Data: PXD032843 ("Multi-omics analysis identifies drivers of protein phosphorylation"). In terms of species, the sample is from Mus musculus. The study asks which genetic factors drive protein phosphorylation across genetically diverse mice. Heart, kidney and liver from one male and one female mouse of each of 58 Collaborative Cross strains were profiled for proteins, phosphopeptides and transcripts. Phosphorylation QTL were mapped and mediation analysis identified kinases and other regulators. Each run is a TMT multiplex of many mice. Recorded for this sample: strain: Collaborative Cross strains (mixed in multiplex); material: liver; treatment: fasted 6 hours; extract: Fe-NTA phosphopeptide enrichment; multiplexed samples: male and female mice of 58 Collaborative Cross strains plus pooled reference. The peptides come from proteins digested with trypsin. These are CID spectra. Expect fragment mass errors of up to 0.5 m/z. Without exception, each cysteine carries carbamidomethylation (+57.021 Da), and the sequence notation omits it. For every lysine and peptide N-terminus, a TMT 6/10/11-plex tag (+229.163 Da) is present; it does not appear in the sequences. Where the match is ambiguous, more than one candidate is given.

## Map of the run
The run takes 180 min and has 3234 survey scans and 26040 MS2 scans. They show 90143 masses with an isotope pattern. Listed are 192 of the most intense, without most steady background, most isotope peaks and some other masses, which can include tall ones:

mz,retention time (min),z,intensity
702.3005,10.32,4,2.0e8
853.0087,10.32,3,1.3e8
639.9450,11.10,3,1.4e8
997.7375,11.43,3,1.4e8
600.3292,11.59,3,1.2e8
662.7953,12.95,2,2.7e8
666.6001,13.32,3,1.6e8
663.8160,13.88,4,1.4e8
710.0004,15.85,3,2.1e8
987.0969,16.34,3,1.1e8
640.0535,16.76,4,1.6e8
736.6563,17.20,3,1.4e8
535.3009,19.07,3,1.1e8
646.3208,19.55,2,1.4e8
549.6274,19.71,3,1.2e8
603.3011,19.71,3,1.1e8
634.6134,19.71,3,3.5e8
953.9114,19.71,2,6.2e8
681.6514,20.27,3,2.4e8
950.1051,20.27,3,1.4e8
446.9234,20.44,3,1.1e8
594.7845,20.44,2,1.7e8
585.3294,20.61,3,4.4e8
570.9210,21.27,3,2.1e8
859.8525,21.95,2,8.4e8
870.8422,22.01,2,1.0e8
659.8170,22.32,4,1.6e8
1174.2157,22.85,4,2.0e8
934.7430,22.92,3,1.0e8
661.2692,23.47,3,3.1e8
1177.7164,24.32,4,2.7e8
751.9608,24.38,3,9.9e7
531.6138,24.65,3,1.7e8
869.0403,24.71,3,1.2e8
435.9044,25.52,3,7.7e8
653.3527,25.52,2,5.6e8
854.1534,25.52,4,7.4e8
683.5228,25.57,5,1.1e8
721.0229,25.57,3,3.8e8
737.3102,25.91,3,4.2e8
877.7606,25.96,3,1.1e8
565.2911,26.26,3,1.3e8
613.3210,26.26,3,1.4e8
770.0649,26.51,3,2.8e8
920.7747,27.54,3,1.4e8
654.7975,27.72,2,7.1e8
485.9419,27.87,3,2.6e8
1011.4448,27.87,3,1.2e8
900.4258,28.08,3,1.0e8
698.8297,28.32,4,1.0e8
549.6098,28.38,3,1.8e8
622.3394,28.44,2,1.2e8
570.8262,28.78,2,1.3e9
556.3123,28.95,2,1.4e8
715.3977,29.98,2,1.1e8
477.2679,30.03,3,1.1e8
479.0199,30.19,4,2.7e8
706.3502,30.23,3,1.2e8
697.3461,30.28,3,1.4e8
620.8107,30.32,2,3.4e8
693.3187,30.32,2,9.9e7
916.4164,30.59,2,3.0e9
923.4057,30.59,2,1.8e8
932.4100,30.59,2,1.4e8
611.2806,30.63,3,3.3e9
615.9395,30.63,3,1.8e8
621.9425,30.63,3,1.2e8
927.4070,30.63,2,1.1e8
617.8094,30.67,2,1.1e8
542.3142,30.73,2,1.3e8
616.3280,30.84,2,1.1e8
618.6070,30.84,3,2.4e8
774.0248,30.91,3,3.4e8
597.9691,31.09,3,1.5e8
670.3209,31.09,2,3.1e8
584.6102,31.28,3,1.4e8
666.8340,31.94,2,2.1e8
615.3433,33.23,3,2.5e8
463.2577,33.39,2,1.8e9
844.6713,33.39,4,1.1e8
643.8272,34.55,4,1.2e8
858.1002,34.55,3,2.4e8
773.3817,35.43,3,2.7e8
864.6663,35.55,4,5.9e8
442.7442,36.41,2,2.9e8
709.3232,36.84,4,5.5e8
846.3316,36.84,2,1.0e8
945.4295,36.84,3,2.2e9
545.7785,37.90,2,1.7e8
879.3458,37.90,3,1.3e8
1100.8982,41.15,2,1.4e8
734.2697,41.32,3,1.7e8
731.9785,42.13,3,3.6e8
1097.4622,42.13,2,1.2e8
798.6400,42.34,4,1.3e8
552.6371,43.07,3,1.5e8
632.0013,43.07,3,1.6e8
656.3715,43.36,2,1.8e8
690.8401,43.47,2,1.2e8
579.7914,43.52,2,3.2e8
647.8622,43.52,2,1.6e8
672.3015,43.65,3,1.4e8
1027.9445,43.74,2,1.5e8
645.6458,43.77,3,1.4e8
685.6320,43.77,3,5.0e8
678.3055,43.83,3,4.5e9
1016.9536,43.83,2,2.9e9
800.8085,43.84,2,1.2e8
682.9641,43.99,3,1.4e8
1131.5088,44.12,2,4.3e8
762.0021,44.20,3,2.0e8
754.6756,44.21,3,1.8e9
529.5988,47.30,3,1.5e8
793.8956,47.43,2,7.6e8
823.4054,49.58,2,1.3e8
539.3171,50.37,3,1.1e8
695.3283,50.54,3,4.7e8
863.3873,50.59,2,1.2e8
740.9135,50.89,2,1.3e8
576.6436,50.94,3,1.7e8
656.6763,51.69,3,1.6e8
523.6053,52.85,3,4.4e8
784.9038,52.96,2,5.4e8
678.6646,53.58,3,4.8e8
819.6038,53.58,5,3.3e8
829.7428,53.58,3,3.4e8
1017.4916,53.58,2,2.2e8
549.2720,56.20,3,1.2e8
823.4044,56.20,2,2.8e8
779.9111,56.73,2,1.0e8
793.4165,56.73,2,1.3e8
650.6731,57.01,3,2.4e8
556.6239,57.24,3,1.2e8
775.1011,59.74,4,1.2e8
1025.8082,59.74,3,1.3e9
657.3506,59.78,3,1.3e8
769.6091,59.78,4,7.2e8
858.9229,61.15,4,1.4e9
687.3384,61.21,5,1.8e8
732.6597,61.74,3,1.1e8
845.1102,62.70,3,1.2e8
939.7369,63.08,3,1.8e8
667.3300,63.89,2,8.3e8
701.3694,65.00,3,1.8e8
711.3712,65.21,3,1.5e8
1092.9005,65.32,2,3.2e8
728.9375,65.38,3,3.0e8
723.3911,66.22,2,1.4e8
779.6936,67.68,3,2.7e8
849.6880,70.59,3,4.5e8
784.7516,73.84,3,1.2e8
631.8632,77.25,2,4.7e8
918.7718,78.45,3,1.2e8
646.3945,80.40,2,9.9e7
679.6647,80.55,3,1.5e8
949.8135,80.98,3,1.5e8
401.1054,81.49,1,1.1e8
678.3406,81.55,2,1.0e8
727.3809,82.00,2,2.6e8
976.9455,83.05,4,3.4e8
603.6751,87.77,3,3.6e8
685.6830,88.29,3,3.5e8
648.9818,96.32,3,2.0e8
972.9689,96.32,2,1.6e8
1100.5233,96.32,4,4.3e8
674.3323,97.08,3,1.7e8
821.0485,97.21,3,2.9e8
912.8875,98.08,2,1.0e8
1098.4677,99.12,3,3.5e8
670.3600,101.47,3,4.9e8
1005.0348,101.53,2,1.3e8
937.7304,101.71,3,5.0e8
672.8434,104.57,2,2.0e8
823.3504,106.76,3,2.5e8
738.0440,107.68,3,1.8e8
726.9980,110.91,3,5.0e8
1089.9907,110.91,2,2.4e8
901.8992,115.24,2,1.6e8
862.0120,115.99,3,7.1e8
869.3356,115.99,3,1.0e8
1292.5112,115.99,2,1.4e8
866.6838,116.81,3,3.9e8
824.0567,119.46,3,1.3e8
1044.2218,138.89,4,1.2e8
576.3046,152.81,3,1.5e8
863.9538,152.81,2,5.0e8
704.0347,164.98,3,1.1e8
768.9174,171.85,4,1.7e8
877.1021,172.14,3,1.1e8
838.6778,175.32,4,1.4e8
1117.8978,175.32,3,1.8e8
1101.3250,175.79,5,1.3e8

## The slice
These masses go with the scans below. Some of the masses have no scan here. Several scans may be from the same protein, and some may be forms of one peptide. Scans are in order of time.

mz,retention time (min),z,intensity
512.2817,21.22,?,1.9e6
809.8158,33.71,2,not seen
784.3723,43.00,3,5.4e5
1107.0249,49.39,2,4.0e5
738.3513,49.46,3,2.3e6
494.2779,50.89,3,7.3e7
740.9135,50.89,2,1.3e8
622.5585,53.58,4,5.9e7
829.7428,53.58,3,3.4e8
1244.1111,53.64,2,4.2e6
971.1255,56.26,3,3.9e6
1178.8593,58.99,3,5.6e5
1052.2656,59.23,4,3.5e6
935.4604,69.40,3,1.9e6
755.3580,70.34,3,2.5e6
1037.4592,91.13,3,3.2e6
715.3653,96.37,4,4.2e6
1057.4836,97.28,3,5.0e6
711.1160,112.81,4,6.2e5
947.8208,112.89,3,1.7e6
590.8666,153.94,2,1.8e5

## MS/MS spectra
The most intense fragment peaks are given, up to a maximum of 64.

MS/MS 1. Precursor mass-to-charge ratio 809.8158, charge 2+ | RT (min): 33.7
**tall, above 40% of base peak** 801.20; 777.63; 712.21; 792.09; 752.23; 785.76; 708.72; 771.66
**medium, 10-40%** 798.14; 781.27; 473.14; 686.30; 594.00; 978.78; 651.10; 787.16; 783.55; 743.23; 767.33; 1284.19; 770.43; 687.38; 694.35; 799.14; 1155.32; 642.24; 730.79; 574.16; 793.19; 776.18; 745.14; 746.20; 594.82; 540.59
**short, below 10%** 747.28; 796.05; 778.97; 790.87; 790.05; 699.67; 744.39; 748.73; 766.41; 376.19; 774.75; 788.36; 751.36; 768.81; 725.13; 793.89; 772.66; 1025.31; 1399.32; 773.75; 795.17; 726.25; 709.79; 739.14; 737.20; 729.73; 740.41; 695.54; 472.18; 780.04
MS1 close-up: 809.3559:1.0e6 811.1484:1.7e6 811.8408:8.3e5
Call: IEDVGS[Phospho]DEEDDS
How sure: low, 55%
Not ruled out: none
Fragment assignments: b2 (472.18) | y5 (594.00) | y5+i (594.82) | b4 (686.30) | y6 (708.72) | y6+i (709.79) | b5-H2O (725.13) | b5 (743.23) | b5+i (744.39) | b7 (1025.31)

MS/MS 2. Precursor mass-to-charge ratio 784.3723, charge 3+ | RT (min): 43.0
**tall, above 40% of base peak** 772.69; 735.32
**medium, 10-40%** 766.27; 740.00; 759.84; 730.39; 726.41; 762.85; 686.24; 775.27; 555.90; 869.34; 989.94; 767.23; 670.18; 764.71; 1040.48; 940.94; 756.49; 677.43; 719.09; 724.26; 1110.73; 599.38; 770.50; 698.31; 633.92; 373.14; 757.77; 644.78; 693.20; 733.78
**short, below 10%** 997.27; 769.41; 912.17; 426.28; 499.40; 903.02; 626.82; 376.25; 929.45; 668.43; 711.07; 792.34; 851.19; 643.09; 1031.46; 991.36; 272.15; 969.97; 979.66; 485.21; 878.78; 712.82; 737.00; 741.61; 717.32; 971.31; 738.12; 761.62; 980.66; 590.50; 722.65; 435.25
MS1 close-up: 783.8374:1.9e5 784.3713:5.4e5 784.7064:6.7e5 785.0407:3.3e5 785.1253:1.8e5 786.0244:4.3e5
Call: PSAPESAQLSSSET[Phospho]PEATPR
How sure: low, 60%
Not ruled out: PSAPESAQLSS[Phospho]SETPEATPR (very low, 15%); PSAPESAQLSSS[Phospho]ETPEATPR (very low, 10%); PSAPESAQLS[Phospho]SSETPEATPR (very low, 5%)
These differ only in where the modification sits.
Fragment assignments (first sequence): y2 (272.15) | y3 (373.14) | b10^2 (599.38) | b11-H2O^2 (633.92) | b11^2 (643.09) | y6 (670.18) | b12-H2O^2 or y12^2 (677.43) | b12^2 (686.24) | b5-H2O or y13-H3PO4^2 (693.20) | b14-H3PO4^2 (792.34) | y7 (851.19) | b7 (869.34) | b17-H3PO4^2 (940.94) | b17^2 (989.94) | b18-H3PO4^2 (991.36) | b8 (997.27) | b18-H2O^2 (1031.46) | b18^2 or b19-H3PO4^2 (1040.48)

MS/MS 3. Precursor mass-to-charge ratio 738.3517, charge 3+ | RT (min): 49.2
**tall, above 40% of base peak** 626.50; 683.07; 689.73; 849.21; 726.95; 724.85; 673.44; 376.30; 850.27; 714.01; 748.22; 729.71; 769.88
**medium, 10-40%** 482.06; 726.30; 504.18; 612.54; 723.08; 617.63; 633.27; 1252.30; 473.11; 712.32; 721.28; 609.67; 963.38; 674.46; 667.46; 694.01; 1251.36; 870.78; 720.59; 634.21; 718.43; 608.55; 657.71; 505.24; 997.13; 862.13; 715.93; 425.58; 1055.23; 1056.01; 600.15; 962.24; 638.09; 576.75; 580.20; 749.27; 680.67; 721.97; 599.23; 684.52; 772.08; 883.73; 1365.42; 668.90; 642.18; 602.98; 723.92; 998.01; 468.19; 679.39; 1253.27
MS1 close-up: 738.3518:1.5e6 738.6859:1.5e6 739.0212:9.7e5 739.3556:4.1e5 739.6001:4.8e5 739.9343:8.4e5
Call: S[Phospho]AGEDNDGPVLTDEQK
How sure: very high, 99%
Not ruled out: none
Fragment assignments: y1 (376.30) | b2 (468.19) | y2 (504.18) | y2+i (505.24) | b9^2 (576.75) | y8^2 (580.20) | y9^2 (608.55) | b10^2 (626.50) | y3 (633.27) | b11^2 (683.07) | b12-H3PO4^2 (684.52) | y11^2 (723.08) | y4 (748.22) | y4+i (749.27) | y5 (849.21) | y5+i (850.27) | y6 (962.24) | b8 (1055.23) | b10 (1251.36)

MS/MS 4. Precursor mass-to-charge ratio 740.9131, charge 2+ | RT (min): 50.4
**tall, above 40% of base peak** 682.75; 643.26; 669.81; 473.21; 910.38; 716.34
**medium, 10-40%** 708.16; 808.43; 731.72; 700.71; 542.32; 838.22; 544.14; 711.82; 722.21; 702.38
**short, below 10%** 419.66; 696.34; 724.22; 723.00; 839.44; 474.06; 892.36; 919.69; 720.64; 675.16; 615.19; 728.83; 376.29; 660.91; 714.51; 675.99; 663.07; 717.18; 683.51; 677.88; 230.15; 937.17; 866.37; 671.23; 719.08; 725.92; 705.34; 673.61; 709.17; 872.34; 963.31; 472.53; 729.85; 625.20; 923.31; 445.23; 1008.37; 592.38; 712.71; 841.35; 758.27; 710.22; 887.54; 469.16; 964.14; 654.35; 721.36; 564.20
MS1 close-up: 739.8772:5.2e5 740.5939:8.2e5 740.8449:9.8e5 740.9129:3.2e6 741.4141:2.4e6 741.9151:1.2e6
Call: SGVAVPTS[Phospho]PK
How sure: high, 95%
Not ruled out: none
Fragment assignments: y1 (376.29) | y5^2 (419.66) | a3 (445.23) | y6^2 (469.16) | y2 or b3 (473.21) | y3-H3PO4 (542.32) | b4 (544.14) | b5-H2O (625.20) | b5 or y4-H3PO4 (643.26) | b6-H2O (722.21) | y4-NH3 (724.22) | prec-H2O^2 (731.72) | y5 (838.22) | b7 (841.35) | b8-H3PO4 or y7-H3PO4 (910.38)

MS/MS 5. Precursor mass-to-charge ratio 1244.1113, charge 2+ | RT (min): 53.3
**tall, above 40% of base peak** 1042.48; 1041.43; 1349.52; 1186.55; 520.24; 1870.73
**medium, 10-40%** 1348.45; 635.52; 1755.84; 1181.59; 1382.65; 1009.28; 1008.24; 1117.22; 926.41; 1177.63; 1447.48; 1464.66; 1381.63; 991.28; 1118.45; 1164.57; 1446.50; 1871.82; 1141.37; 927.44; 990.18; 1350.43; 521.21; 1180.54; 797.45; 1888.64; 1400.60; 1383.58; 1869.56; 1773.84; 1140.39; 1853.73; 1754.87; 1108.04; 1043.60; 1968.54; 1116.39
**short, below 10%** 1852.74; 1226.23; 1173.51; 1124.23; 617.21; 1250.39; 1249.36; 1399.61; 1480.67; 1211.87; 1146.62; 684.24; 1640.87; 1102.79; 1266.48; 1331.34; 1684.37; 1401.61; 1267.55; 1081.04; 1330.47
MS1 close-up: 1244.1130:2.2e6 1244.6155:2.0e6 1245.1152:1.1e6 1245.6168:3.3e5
Call: PKIEDVGS[Phospho]DEEDDSGK
How sure: very high, 99%
Not ruled out: none
Fragment assignments: y3 (520.24) | y3+i (521.21) | y4-H2O (617.21) | y4 (635.52) | b2 (684.24) | b3 (797.45) | b4 (926.41) | b4+i (927.44) | y7-NH3 (991.28) | y7 (1008.24) | b5 (1041.43) | y15^2 (1081.04) | b6 (1140.39) | b7-NH3 (1180.54) | y10-H3PO4 (1249.36) | b8-H3PO4 (1266.48) | b8-H3PO4+i (1267.55) | y10-NH3 (1330.47) | y11-H3PO4 (1348.45) | b9-H3PO4 (1381.63) | y11 (1446.50) | b12-H3PO4 (1754.87) | b12 (1852.74) | b12+i (1853.73)

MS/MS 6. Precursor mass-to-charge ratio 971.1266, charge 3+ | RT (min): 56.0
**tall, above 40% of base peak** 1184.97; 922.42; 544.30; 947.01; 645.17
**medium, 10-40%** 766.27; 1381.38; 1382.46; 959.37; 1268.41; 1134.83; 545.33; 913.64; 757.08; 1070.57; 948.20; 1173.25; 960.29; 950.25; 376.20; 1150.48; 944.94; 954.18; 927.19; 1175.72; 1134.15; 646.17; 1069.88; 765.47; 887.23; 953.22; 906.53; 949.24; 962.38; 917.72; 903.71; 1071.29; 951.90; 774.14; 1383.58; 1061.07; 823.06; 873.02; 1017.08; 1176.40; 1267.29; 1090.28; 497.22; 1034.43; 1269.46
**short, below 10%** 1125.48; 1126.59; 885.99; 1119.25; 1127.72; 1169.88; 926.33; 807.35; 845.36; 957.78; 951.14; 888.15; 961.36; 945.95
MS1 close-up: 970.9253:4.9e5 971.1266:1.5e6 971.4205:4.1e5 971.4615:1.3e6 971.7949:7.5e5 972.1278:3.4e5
Call: ALT[Phospho]PDSASSGANPESQEDAETPAK
How sure: high, 85%
Not ruled out: ALTPDS[Phospho]ASSGANPESQEDAETPAK (very low, 5%)
These differ only in where the modification sits.
Fragment assignments (first sequence): y1 (376.20) | b3-H3PO4 (497.22) | y3 (544.30) | y3+i (545.33) | y4 (645.17) | y4+i (646.17) | y12^2 (766.27) | y5 (774.14) | y6 (845.36) | y15^2 (887.23) | b17-H3PO4^2 (927.19) | y7 (960.29) | y7+i (961.36) | b21^2 (1184.97) | b11 (1267.29) | b23^2 (1268.41) | b12 (1381.38) | b12+i (1382.46)

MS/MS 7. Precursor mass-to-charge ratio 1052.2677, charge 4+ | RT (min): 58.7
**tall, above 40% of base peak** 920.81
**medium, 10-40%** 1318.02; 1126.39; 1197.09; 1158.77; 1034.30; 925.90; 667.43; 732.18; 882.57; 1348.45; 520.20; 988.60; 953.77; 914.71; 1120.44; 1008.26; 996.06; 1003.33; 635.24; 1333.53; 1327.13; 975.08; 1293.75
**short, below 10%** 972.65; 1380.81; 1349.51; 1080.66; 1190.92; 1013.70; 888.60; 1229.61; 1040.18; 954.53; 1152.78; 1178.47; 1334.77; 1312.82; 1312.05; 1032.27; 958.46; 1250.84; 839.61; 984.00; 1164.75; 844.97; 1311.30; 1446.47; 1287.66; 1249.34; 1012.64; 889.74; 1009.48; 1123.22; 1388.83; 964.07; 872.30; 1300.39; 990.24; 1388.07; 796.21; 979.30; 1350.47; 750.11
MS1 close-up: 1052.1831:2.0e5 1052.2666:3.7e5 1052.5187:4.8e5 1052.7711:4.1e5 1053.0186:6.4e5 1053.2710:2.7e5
Relative to scan 5, the neutral mass is about 1718.83 Da heavier. The peaks in common include that scan's y3, y4, y7 and y11.
Call: EEEDKEDEEKPKIEDVGS[Phospho]DEEDDSGK
How sure: very high, 99%
Not ruled out: none
Fragment assignments: y3 (520.20) | y4 (635.24) | b7^2 (667.43) | b4 (732.18) | b9^2 (796.21) | b14^3 (882.57) | b15^3 (920.81) | b16^3 (953.77) | b10^2 (975.08) | y7 (1008.26) | y16-H3PO4^2 or y15^2 (1080.66) | y16-H2O^2 or b21-H3PO4^3 (1120.44) | y22-H3PO4^3 (1126.39) | y22^3 or b22-H3PO4^3 (1158.77) | b23^3 (1229.61) | y10-H3PO4 (1249.34) | b7 (1333.53) | y11-H3PO4 (1348.45) | y11-H3PO4+i (1349.51) | b15^2 (1380.81) | y19-H3PO4^2 (1388.07) | y11 (1446.47)

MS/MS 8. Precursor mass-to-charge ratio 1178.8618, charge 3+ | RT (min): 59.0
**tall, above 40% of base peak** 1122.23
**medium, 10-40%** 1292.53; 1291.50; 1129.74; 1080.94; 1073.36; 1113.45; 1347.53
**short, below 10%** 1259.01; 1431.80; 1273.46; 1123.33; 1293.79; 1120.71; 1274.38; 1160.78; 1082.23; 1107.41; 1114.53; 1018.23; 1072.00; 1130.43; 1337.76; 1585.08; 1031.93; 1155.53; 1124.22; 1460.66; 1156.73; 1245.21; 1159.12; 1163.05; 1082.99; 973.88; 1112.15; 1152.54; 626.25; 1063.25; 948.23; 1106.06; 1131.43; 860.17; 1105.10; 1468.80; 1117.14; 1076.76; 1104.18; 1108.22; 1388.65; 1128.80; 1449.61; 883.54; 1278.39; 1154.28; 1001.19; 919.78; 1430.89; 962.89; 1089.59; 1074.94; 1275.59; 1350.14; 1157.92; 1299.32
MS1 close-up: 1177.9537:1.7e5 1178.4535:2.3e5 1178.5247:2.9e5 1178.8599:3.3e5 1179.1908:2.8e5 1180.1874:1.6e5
Call: ANSIGSTSASSVPNTDDEDS[Phospho]DYQQESYK picked at isotope +1
How sure: very low, 20%
Not ruled out: ANSIGSTSASSVPNT[Phospho]DDEDSDYQQESYK picked at isotope +1 (very low, 10%); ANSIGSTSASSVPNTDDEDSDYQQES[Phospho]YK picked at isotope +1 (very low, 10%)
These differ only in where the modification sits.
Fragment assignments (first sequence): y3 (626.25) | y5 (883.54) | y15^2 or y16-H3PO4^2 (1073.36) | y16^2 (1122.23) | y20-H3PO4^2 (1245.21) | y19^2 (1259.01) | b12 (1291.50) | b12+i (1292.53) | y21^2 (1337.76) | b13 (1388.65) | y23^2 (1431.80)

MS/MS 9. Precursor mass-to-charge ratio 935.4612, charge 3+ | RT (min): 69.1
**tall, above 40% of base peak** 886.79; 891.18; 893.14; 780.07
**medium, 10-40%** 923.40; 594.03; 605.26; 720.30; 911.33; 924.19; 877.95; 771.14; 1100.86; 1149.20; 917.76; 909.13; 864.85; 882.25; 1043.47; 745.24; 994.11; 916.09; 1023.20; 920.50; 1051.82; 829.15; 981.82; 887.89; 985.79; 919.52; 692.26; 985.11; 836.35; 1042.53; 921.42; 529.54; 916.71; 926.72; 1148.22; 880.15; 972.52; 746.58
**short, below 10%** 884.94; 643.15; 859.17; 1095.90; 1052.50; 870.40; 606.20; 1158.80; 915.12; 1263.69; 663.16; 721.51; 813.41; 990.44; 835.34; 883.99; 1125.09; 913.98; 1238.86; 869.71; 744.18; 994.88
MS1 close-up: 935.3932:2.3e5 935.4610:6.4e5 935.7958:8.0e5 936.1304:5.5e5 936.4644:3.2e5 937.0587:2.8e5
Call: VITSDRSS[Phospho]EVGTDEALDDTQK
How sure: very low, 35%
Not ruled out: VITSDRS[Phospho]SEVGTDEALDDTQK (very low, 30%); VITS[Phospho]DRSSEVGTDEALDDTQK (very low, 20%); VIT[Phospho]SDRSSEVGTDEALDDTQK (very low, 10%)
These differ only in where the modification sits.
Fragment assignments (first sequence): b9-H3PO4^2 (594.03) | y3 (605.26) | y3+i (606.20) | b10^2 (692.26) | y4 (720.30) | b5 (745.24) | b13-H3PO4^2 (780.07) | y5 (835.34) | b14^2 (893.14) | y14^2 (909.13) | b17-H3PO4^2 (994.11) | y20^2 (1238.86) | y9 (1263.69)

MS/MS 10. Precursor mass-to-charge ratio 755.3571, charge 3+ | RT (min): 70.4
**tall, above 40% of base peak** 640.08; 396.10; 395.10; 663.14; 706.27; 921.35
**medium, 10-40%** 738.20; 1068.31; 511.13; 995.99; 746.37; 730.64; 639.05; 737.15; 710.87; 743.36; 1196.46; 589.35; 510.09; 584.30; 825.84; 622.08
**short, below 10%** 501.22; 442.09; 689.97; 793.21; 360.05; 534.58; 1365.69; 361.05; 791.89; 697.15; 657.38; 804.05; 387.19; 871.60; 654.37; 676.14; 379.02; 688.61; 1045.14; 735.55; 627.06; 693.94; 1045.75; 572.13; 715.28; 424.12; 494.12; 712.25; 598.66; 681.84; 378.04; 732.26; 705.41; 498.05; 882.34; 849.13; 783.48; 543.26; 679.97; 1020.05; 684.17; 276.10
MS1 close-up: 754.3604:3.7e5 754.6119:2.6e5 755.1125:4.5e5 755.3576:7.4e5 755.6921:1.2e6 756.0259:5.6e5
Call: AEAT[Phospho]PPNDCQQELNLVR
How sure: high, 90%
Not ruled out: none
Fragment assignments: y3 (387.19) | y4 or b3 (501.22) | b4-H3PO4 or b9-H3PO4^2 (584.30) | b10^2 (697.15) | b11-H3PO4^2 (712.25) | y6 or y12^2 (743.36) | y13^2 (791.89) | b12^2 (825.84) | y7 (871.60) | b15^2 (995.99)

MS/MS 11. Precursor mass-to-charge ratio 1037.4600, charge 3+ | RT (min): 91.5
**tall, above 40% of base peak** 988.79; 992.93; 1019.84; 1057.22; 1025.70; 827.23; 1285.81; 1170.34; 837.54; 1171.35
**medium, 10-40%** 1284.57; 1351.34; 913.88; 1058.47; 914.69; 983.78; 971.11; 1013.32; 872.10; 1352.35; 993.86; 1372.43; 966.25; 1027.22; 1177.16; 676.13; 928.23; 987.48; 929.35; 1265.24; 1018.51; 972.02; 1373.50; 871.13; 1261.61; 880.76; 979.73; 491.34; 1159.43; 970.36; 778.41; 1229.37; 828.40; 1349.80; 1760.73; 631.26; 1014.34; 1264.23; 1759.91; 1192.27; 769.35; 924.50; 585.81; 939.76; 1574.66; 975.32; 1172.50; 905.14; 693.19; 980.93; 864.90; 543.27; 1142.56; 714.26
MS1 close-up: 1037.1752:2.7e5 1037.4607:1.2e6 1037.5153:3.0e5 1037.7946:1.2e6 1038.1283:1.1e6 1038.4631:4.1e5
Call: EALGNLTELNSSDGESSSDS[Phospho]DSDDK
How sure: low, 55%
Not ruled out: EALGNLTELNSSDGESSSDSDS[Phospho]DDK (very low, 30%); EALGNLTELNSSDGESSS[Phospho]DSDSDDK (very low, 5%)
These differ only in where the modification sits.
Fragment assignments (first sequence): b3 (543.27) | b9^2 (585.81) | y4-NH3 or y10^2 (676.13) | y4 (693.19) | b5 (714.26) | y12^2 (769.35) | b13-H2O^2 (778.41) | b6 (827.23) | b6+i (828.40) | y15-H3PO4^2 (864.90) | b15^2 (880.76) | y15^2 (913.88) | b7 (928.23) | y16^2 (971.11) | y6 (975.32) | y17^2 (1027.22) | b8 (1057.22) | b9 (1170.34) | y8 (1177.16) | b23-H3PO4^2 (1261.61) | y9 (1264.23) | y22^2 or b10 (1284.57) | y10 (1351.34) | y10+i (1352.35)

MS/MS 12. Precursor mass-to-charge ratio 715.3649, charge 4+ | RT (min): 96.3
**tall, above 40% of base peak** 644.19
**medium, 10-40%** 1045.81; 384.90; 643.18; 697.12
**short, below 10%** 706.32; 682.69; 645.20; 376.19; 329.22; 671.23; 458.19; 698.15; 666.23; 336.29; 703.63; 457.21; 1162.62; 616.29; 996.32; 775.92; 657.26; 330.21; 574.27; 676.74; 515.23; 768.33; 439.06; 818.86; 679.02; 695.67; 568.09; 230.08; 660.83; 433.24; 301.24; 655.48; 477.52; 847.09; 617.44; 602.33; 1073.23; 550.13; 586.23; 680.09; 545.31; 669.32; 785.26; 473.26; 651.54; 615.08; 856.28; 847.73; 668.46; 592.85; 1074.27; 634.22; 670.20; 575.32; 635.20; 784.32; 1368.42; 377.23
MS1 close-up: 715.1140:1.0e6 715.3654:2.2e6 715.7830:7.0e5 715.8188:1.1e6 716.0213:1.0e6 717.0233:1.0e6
Call: M[Oxidation]PDEPEEPVVTVSS[Phospho]PAVPPPTK picked at isotope +1
How sure: moderate, 70%
Not ruled out: M[Oxidation]PDEPEEPVVTVS[Phospho]SPAVPPPTK picked at isotope +1 (very low, 10%); M[Oxidation]PDEPEEPVVT[Phospho]VSSPAVPPPTK picked at isotope +1 (very low, 5%)
These differ only in where the modification sits.
Fragment assignments (first sequence): y4^2 (336.29) | y1 (376.19) | y5^2 (384.90) | y3 (574.27) | y3+i (575.32) | y4 (671.23) | y5 (768.33) | b12-H2O^2 (775.92) | b17^2 (1045.81)

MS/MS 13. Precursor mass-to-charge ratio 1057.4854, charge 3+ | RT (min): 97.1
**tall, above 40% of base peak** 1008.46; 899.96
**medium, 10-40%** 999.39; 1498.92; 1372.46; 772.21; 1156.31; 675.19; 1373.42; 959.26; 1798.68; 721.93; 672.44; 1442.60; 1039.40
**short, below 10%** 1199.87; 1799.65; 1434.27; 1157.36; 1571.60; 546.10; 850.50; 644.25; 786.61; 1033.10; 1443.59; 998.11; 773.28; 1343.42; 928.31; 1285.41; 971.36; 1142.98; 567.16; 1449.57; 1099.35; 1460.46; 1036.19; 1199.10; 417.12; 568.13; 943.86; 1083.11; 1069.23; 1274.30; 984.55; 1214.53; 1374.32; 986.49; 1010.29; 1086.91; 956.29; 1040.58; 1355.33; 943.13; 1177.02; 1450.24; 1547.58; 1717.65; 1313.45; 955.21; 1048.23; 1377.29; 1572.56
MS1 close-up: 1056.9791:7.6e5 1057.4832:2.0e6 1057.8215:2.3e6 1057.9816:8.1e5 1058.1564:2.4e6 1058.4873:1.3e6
Call: ATLEQPETDEVEQVSESNS[Phospho]IEELER
How sure: high, 90%
Not ruled out: ATLEQPETDEVEQVSES[Phospho]NSIEELER (very low, 5%)
These differ only in where the modification sits.
Fragment assignments (first sequence): y3 (417.12) | y4 (546.10) | b4 (644.25) | b10^2 (672.44) | y5 (675.19) | b11^2 (721.93) | b5 (772.21) | b5+i (773.28) | b13^2 (850.50) | b14^2 (899.96) | y7 (955.21) | y8-H3PO4 (971.36) | b16^2 (1008.46) | y8 (1069.23) | y18^2 (1086.91) | y9 (1156.31) | y9+i (1157.36) | y20^2 (1199.87) | b9 (1214.53) | y11-H3PO4 (1274.30) | y10 (1285.41) | b10 (1343.42) | y11-NH3 (1355.33) | y11 (1372.46) | y11+i (1373.42) | b23^2 (1434.27) | b11 (1442.60) | b11+i (1443.59) | b24-H3PO4^2 (1449.57) | b24^2 (1498.92) | b12 (1571.60) | b12+i (1572.56) | b14 (1798.68) | b14+i (1799.65)

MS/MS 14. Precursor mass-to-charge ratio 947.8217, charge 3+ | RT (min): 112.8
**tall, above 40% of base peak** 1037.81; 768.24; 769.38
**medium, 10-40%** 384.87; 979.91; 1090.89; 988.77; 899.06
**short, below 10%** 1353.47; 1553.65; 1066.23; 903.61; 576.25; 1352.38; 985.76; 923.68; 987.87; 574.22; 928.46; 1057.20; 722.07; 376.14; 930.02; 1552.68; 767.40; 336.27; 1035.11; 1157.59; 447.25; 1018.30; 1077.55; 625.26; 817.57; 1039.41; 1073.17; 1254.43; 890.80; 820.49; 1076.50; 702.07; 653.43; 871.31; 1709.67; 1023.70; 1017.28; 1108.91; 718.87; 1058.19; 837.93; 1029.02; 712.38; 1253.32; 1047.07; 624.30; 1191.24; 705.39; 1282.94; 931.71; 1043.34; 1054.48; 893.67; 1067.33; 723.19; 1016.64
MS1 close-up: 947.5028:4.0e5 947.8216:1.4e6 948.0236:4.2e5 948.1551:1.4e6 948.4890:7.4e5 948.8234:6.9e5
Call: MPDEPEEPVVTVSS[Phospho]PAVPPPTK
How sure: moderate, 80%
Not ruled out: MPDEPEEPVVTVS[Phospho]SPAVPPPTK (very low, 5%)
These differ only in where the modification sits.
Fragment assignments (first sequence): y4^2 (336.27) | y1 (376.14) | y5^2 (384.87) | y3 (574.22) | b4 (702.07) | y5 (768.24) | y5+i (769.38) | b13^2 (820.49) | b6 (928.46) | b16^2 (987.87) | b17-H3PO4^2 (988.77) | b17^2 (1037.81) | b7-H2O (1039.41) | b7 (1057.20) | b7+i (1058.19) | b9 (1253.32) | b10 (1352.38) | b12 (1552.68)

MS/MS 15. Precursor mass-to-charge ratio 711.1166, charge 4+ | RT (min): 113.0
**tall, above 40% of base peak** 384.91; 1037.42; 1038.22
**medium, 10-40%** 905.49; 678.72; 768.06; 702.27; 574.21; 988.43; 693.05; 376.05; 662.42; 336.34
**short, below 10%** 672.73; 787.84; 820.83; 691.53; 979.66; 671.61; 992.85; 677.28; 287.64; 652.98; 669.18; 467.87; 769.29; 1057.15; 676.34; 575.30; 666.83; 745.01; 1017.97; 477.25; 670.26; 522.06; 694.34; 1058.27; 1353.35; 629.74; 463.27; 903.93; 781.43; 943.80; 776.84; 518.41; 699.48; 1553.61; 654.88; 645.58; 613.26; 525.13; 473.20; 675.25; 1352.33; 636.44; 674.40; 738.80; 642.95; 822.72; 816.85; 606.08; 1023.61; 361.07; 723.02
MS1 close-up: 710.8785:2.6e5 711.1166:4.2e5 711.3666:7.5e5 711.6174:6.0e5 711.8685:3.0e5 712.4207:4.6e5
Call: MPDEPEEPVVTVSS[Phospho]PAVPPPTK
How sure: moderate, 80%
Not ruled out: MPDEPEEPVVTVS[Phospho]SPAVPPPTK (very low, 10%); MPDEPEEPVVT[Phospho]VSSPAVPPPTK (very low, 5%)
These differ only in where the modification sits.
Fragment assignments (first sequence): y4^2 (336.34) | b1 (361.07) | y1 (376.05) | y5^2 (384.91) | y2 (477.25) | y8^2 (518.41) | y3 (574.21) | y3+i (575.30) | b4 (702.27) | b12-H2O^2 or y5 (768.06) | b12^2 (776.84) | b17-H3PO4^2 or b16^2 (988.43) | b17^2 (1037.42) | b7 (1057.15) | b7+i (1058.27)

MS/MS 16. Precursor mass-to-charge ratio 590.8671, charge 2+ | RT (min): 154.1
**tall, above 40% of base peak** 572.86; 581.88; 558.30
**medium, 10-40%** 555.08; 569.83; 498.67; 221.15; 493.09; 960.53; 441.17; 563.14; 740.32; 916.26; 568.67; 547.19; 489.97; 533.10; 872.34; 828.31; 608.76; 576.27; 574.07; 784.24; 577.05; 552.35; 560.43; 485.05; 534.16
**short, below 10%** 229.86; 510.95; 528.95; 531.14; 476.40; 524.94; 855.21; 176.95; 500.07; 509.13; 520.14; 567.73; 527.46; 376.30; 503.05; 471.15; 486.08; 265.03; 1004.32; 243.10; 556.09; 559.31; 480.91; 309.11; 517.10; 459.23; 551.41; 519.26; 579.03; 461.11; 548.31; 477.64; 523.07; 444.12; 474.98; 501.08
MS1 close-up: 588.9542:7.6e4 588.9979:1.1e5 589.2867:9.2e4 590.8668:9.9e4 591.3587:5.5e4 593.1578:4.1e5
Call: unidentified

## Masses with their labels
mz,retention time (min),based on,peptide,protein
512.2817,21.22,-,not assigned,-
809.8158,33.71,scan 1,IEDVGS[Phospho]DEEDDS (uncertain),"Hsp90ab1, if the peptide is right"
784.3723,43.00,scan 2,PSAPESAQLSSSET[Phospho]PEATPR (site uncertain),Plekho2
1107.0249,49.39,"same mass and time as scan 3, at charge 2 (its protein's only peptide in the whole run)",S[Phospho]AGEDNDGPVLTDEQK,Arl6ip4 (rests on one peptide)
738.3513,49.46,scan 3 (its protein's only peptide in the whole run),S[Phospho]AGEDNDGPVLTDEQK,Arl6ip4 (rests on one peptide)
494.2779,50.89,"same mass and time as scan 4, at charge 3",SGVAVPTS[Phospho]PK,Pdcd4
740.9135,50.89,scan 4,SGVAVPTS[Phospho]PK,Pdcd4
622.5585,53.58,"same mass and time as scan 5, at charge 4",PKIEDVGS[Phospho]DEEDDSGK,Hsp90ab1
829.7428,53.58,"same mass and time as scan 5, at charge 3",PKIEDVGS[Phospho]DEEDDSGK,Hsp90ab1
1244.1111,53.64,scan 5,PKIEDVGS[Phospho]DEEDDSGK,Hsp90ab1
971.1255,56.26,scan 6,ALT[Phospho]PDSASSGANPESQEDAETPAK (site uncertain),Plekho2
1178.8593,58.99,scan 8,ANSIGSTSASSVPNTDDEDS[Phospho]DYQQESYK picked at isotope +1 (only a guess),"Mlx, if the peptide is right"
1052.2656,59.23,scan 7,EEEDKEDEEKPKIEDVGS[Phospho]DEEDDSGK,Hsp90ab1
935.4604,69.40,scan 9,VITSDRSS[Phospho]EVGTDEALDDTQK (site uncertain),Slk
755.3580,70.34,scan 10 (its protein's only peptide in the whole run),AEAT[Phospho]PPNDCQQELNLVR,Tepsin (rests on one peptide)
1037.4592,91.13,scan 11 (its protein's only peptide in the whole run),EALGNLTELNSSDGESSSDS[Phospho]DSDDK (site uncertain),Ptcd3 (rests on one peptide)
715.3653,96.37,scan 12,M[Oxidation]PDEPEEPVVTVSS[Phospho]PAVPPPTK picked at isotope +1 (site uncertain),Brd4
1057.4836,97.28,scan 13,ATLEQPETDEVEQVSESNS[Phospho]IEELER (site uncertain),Slk
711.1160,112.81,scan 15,MPDEPEEPVVTVSS[Phospho]PAVPPPTK (site uncertain),Brd4
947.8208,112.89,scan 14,MPDEPEEPVVTVSS[Phospho]PAVPPPTK (site uncertain),Brd4
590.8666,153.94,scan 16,not assigned,-

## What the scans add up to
- Scans 2 and 6: 2 peptides of Pleckstrin homology domain-containing family O member 2 (Plekho2, Q8K124). These scans cover residues 231-254 and 283-302 of its 495 residues.
- Scans 5 and 7: 2 peptides of Heat shock protein HSP 90-beta (Hsp90ab1, P11499). These scans cover residues 238-263 of its 724 residues. Scan 1 may belong here too.
- Scans 9 and 13: 2 peptides of STE20-like serine/threonine-protein kinase (Slk, O54988). These scans cover residues 536-556 and 629-653 of its 1233 residues.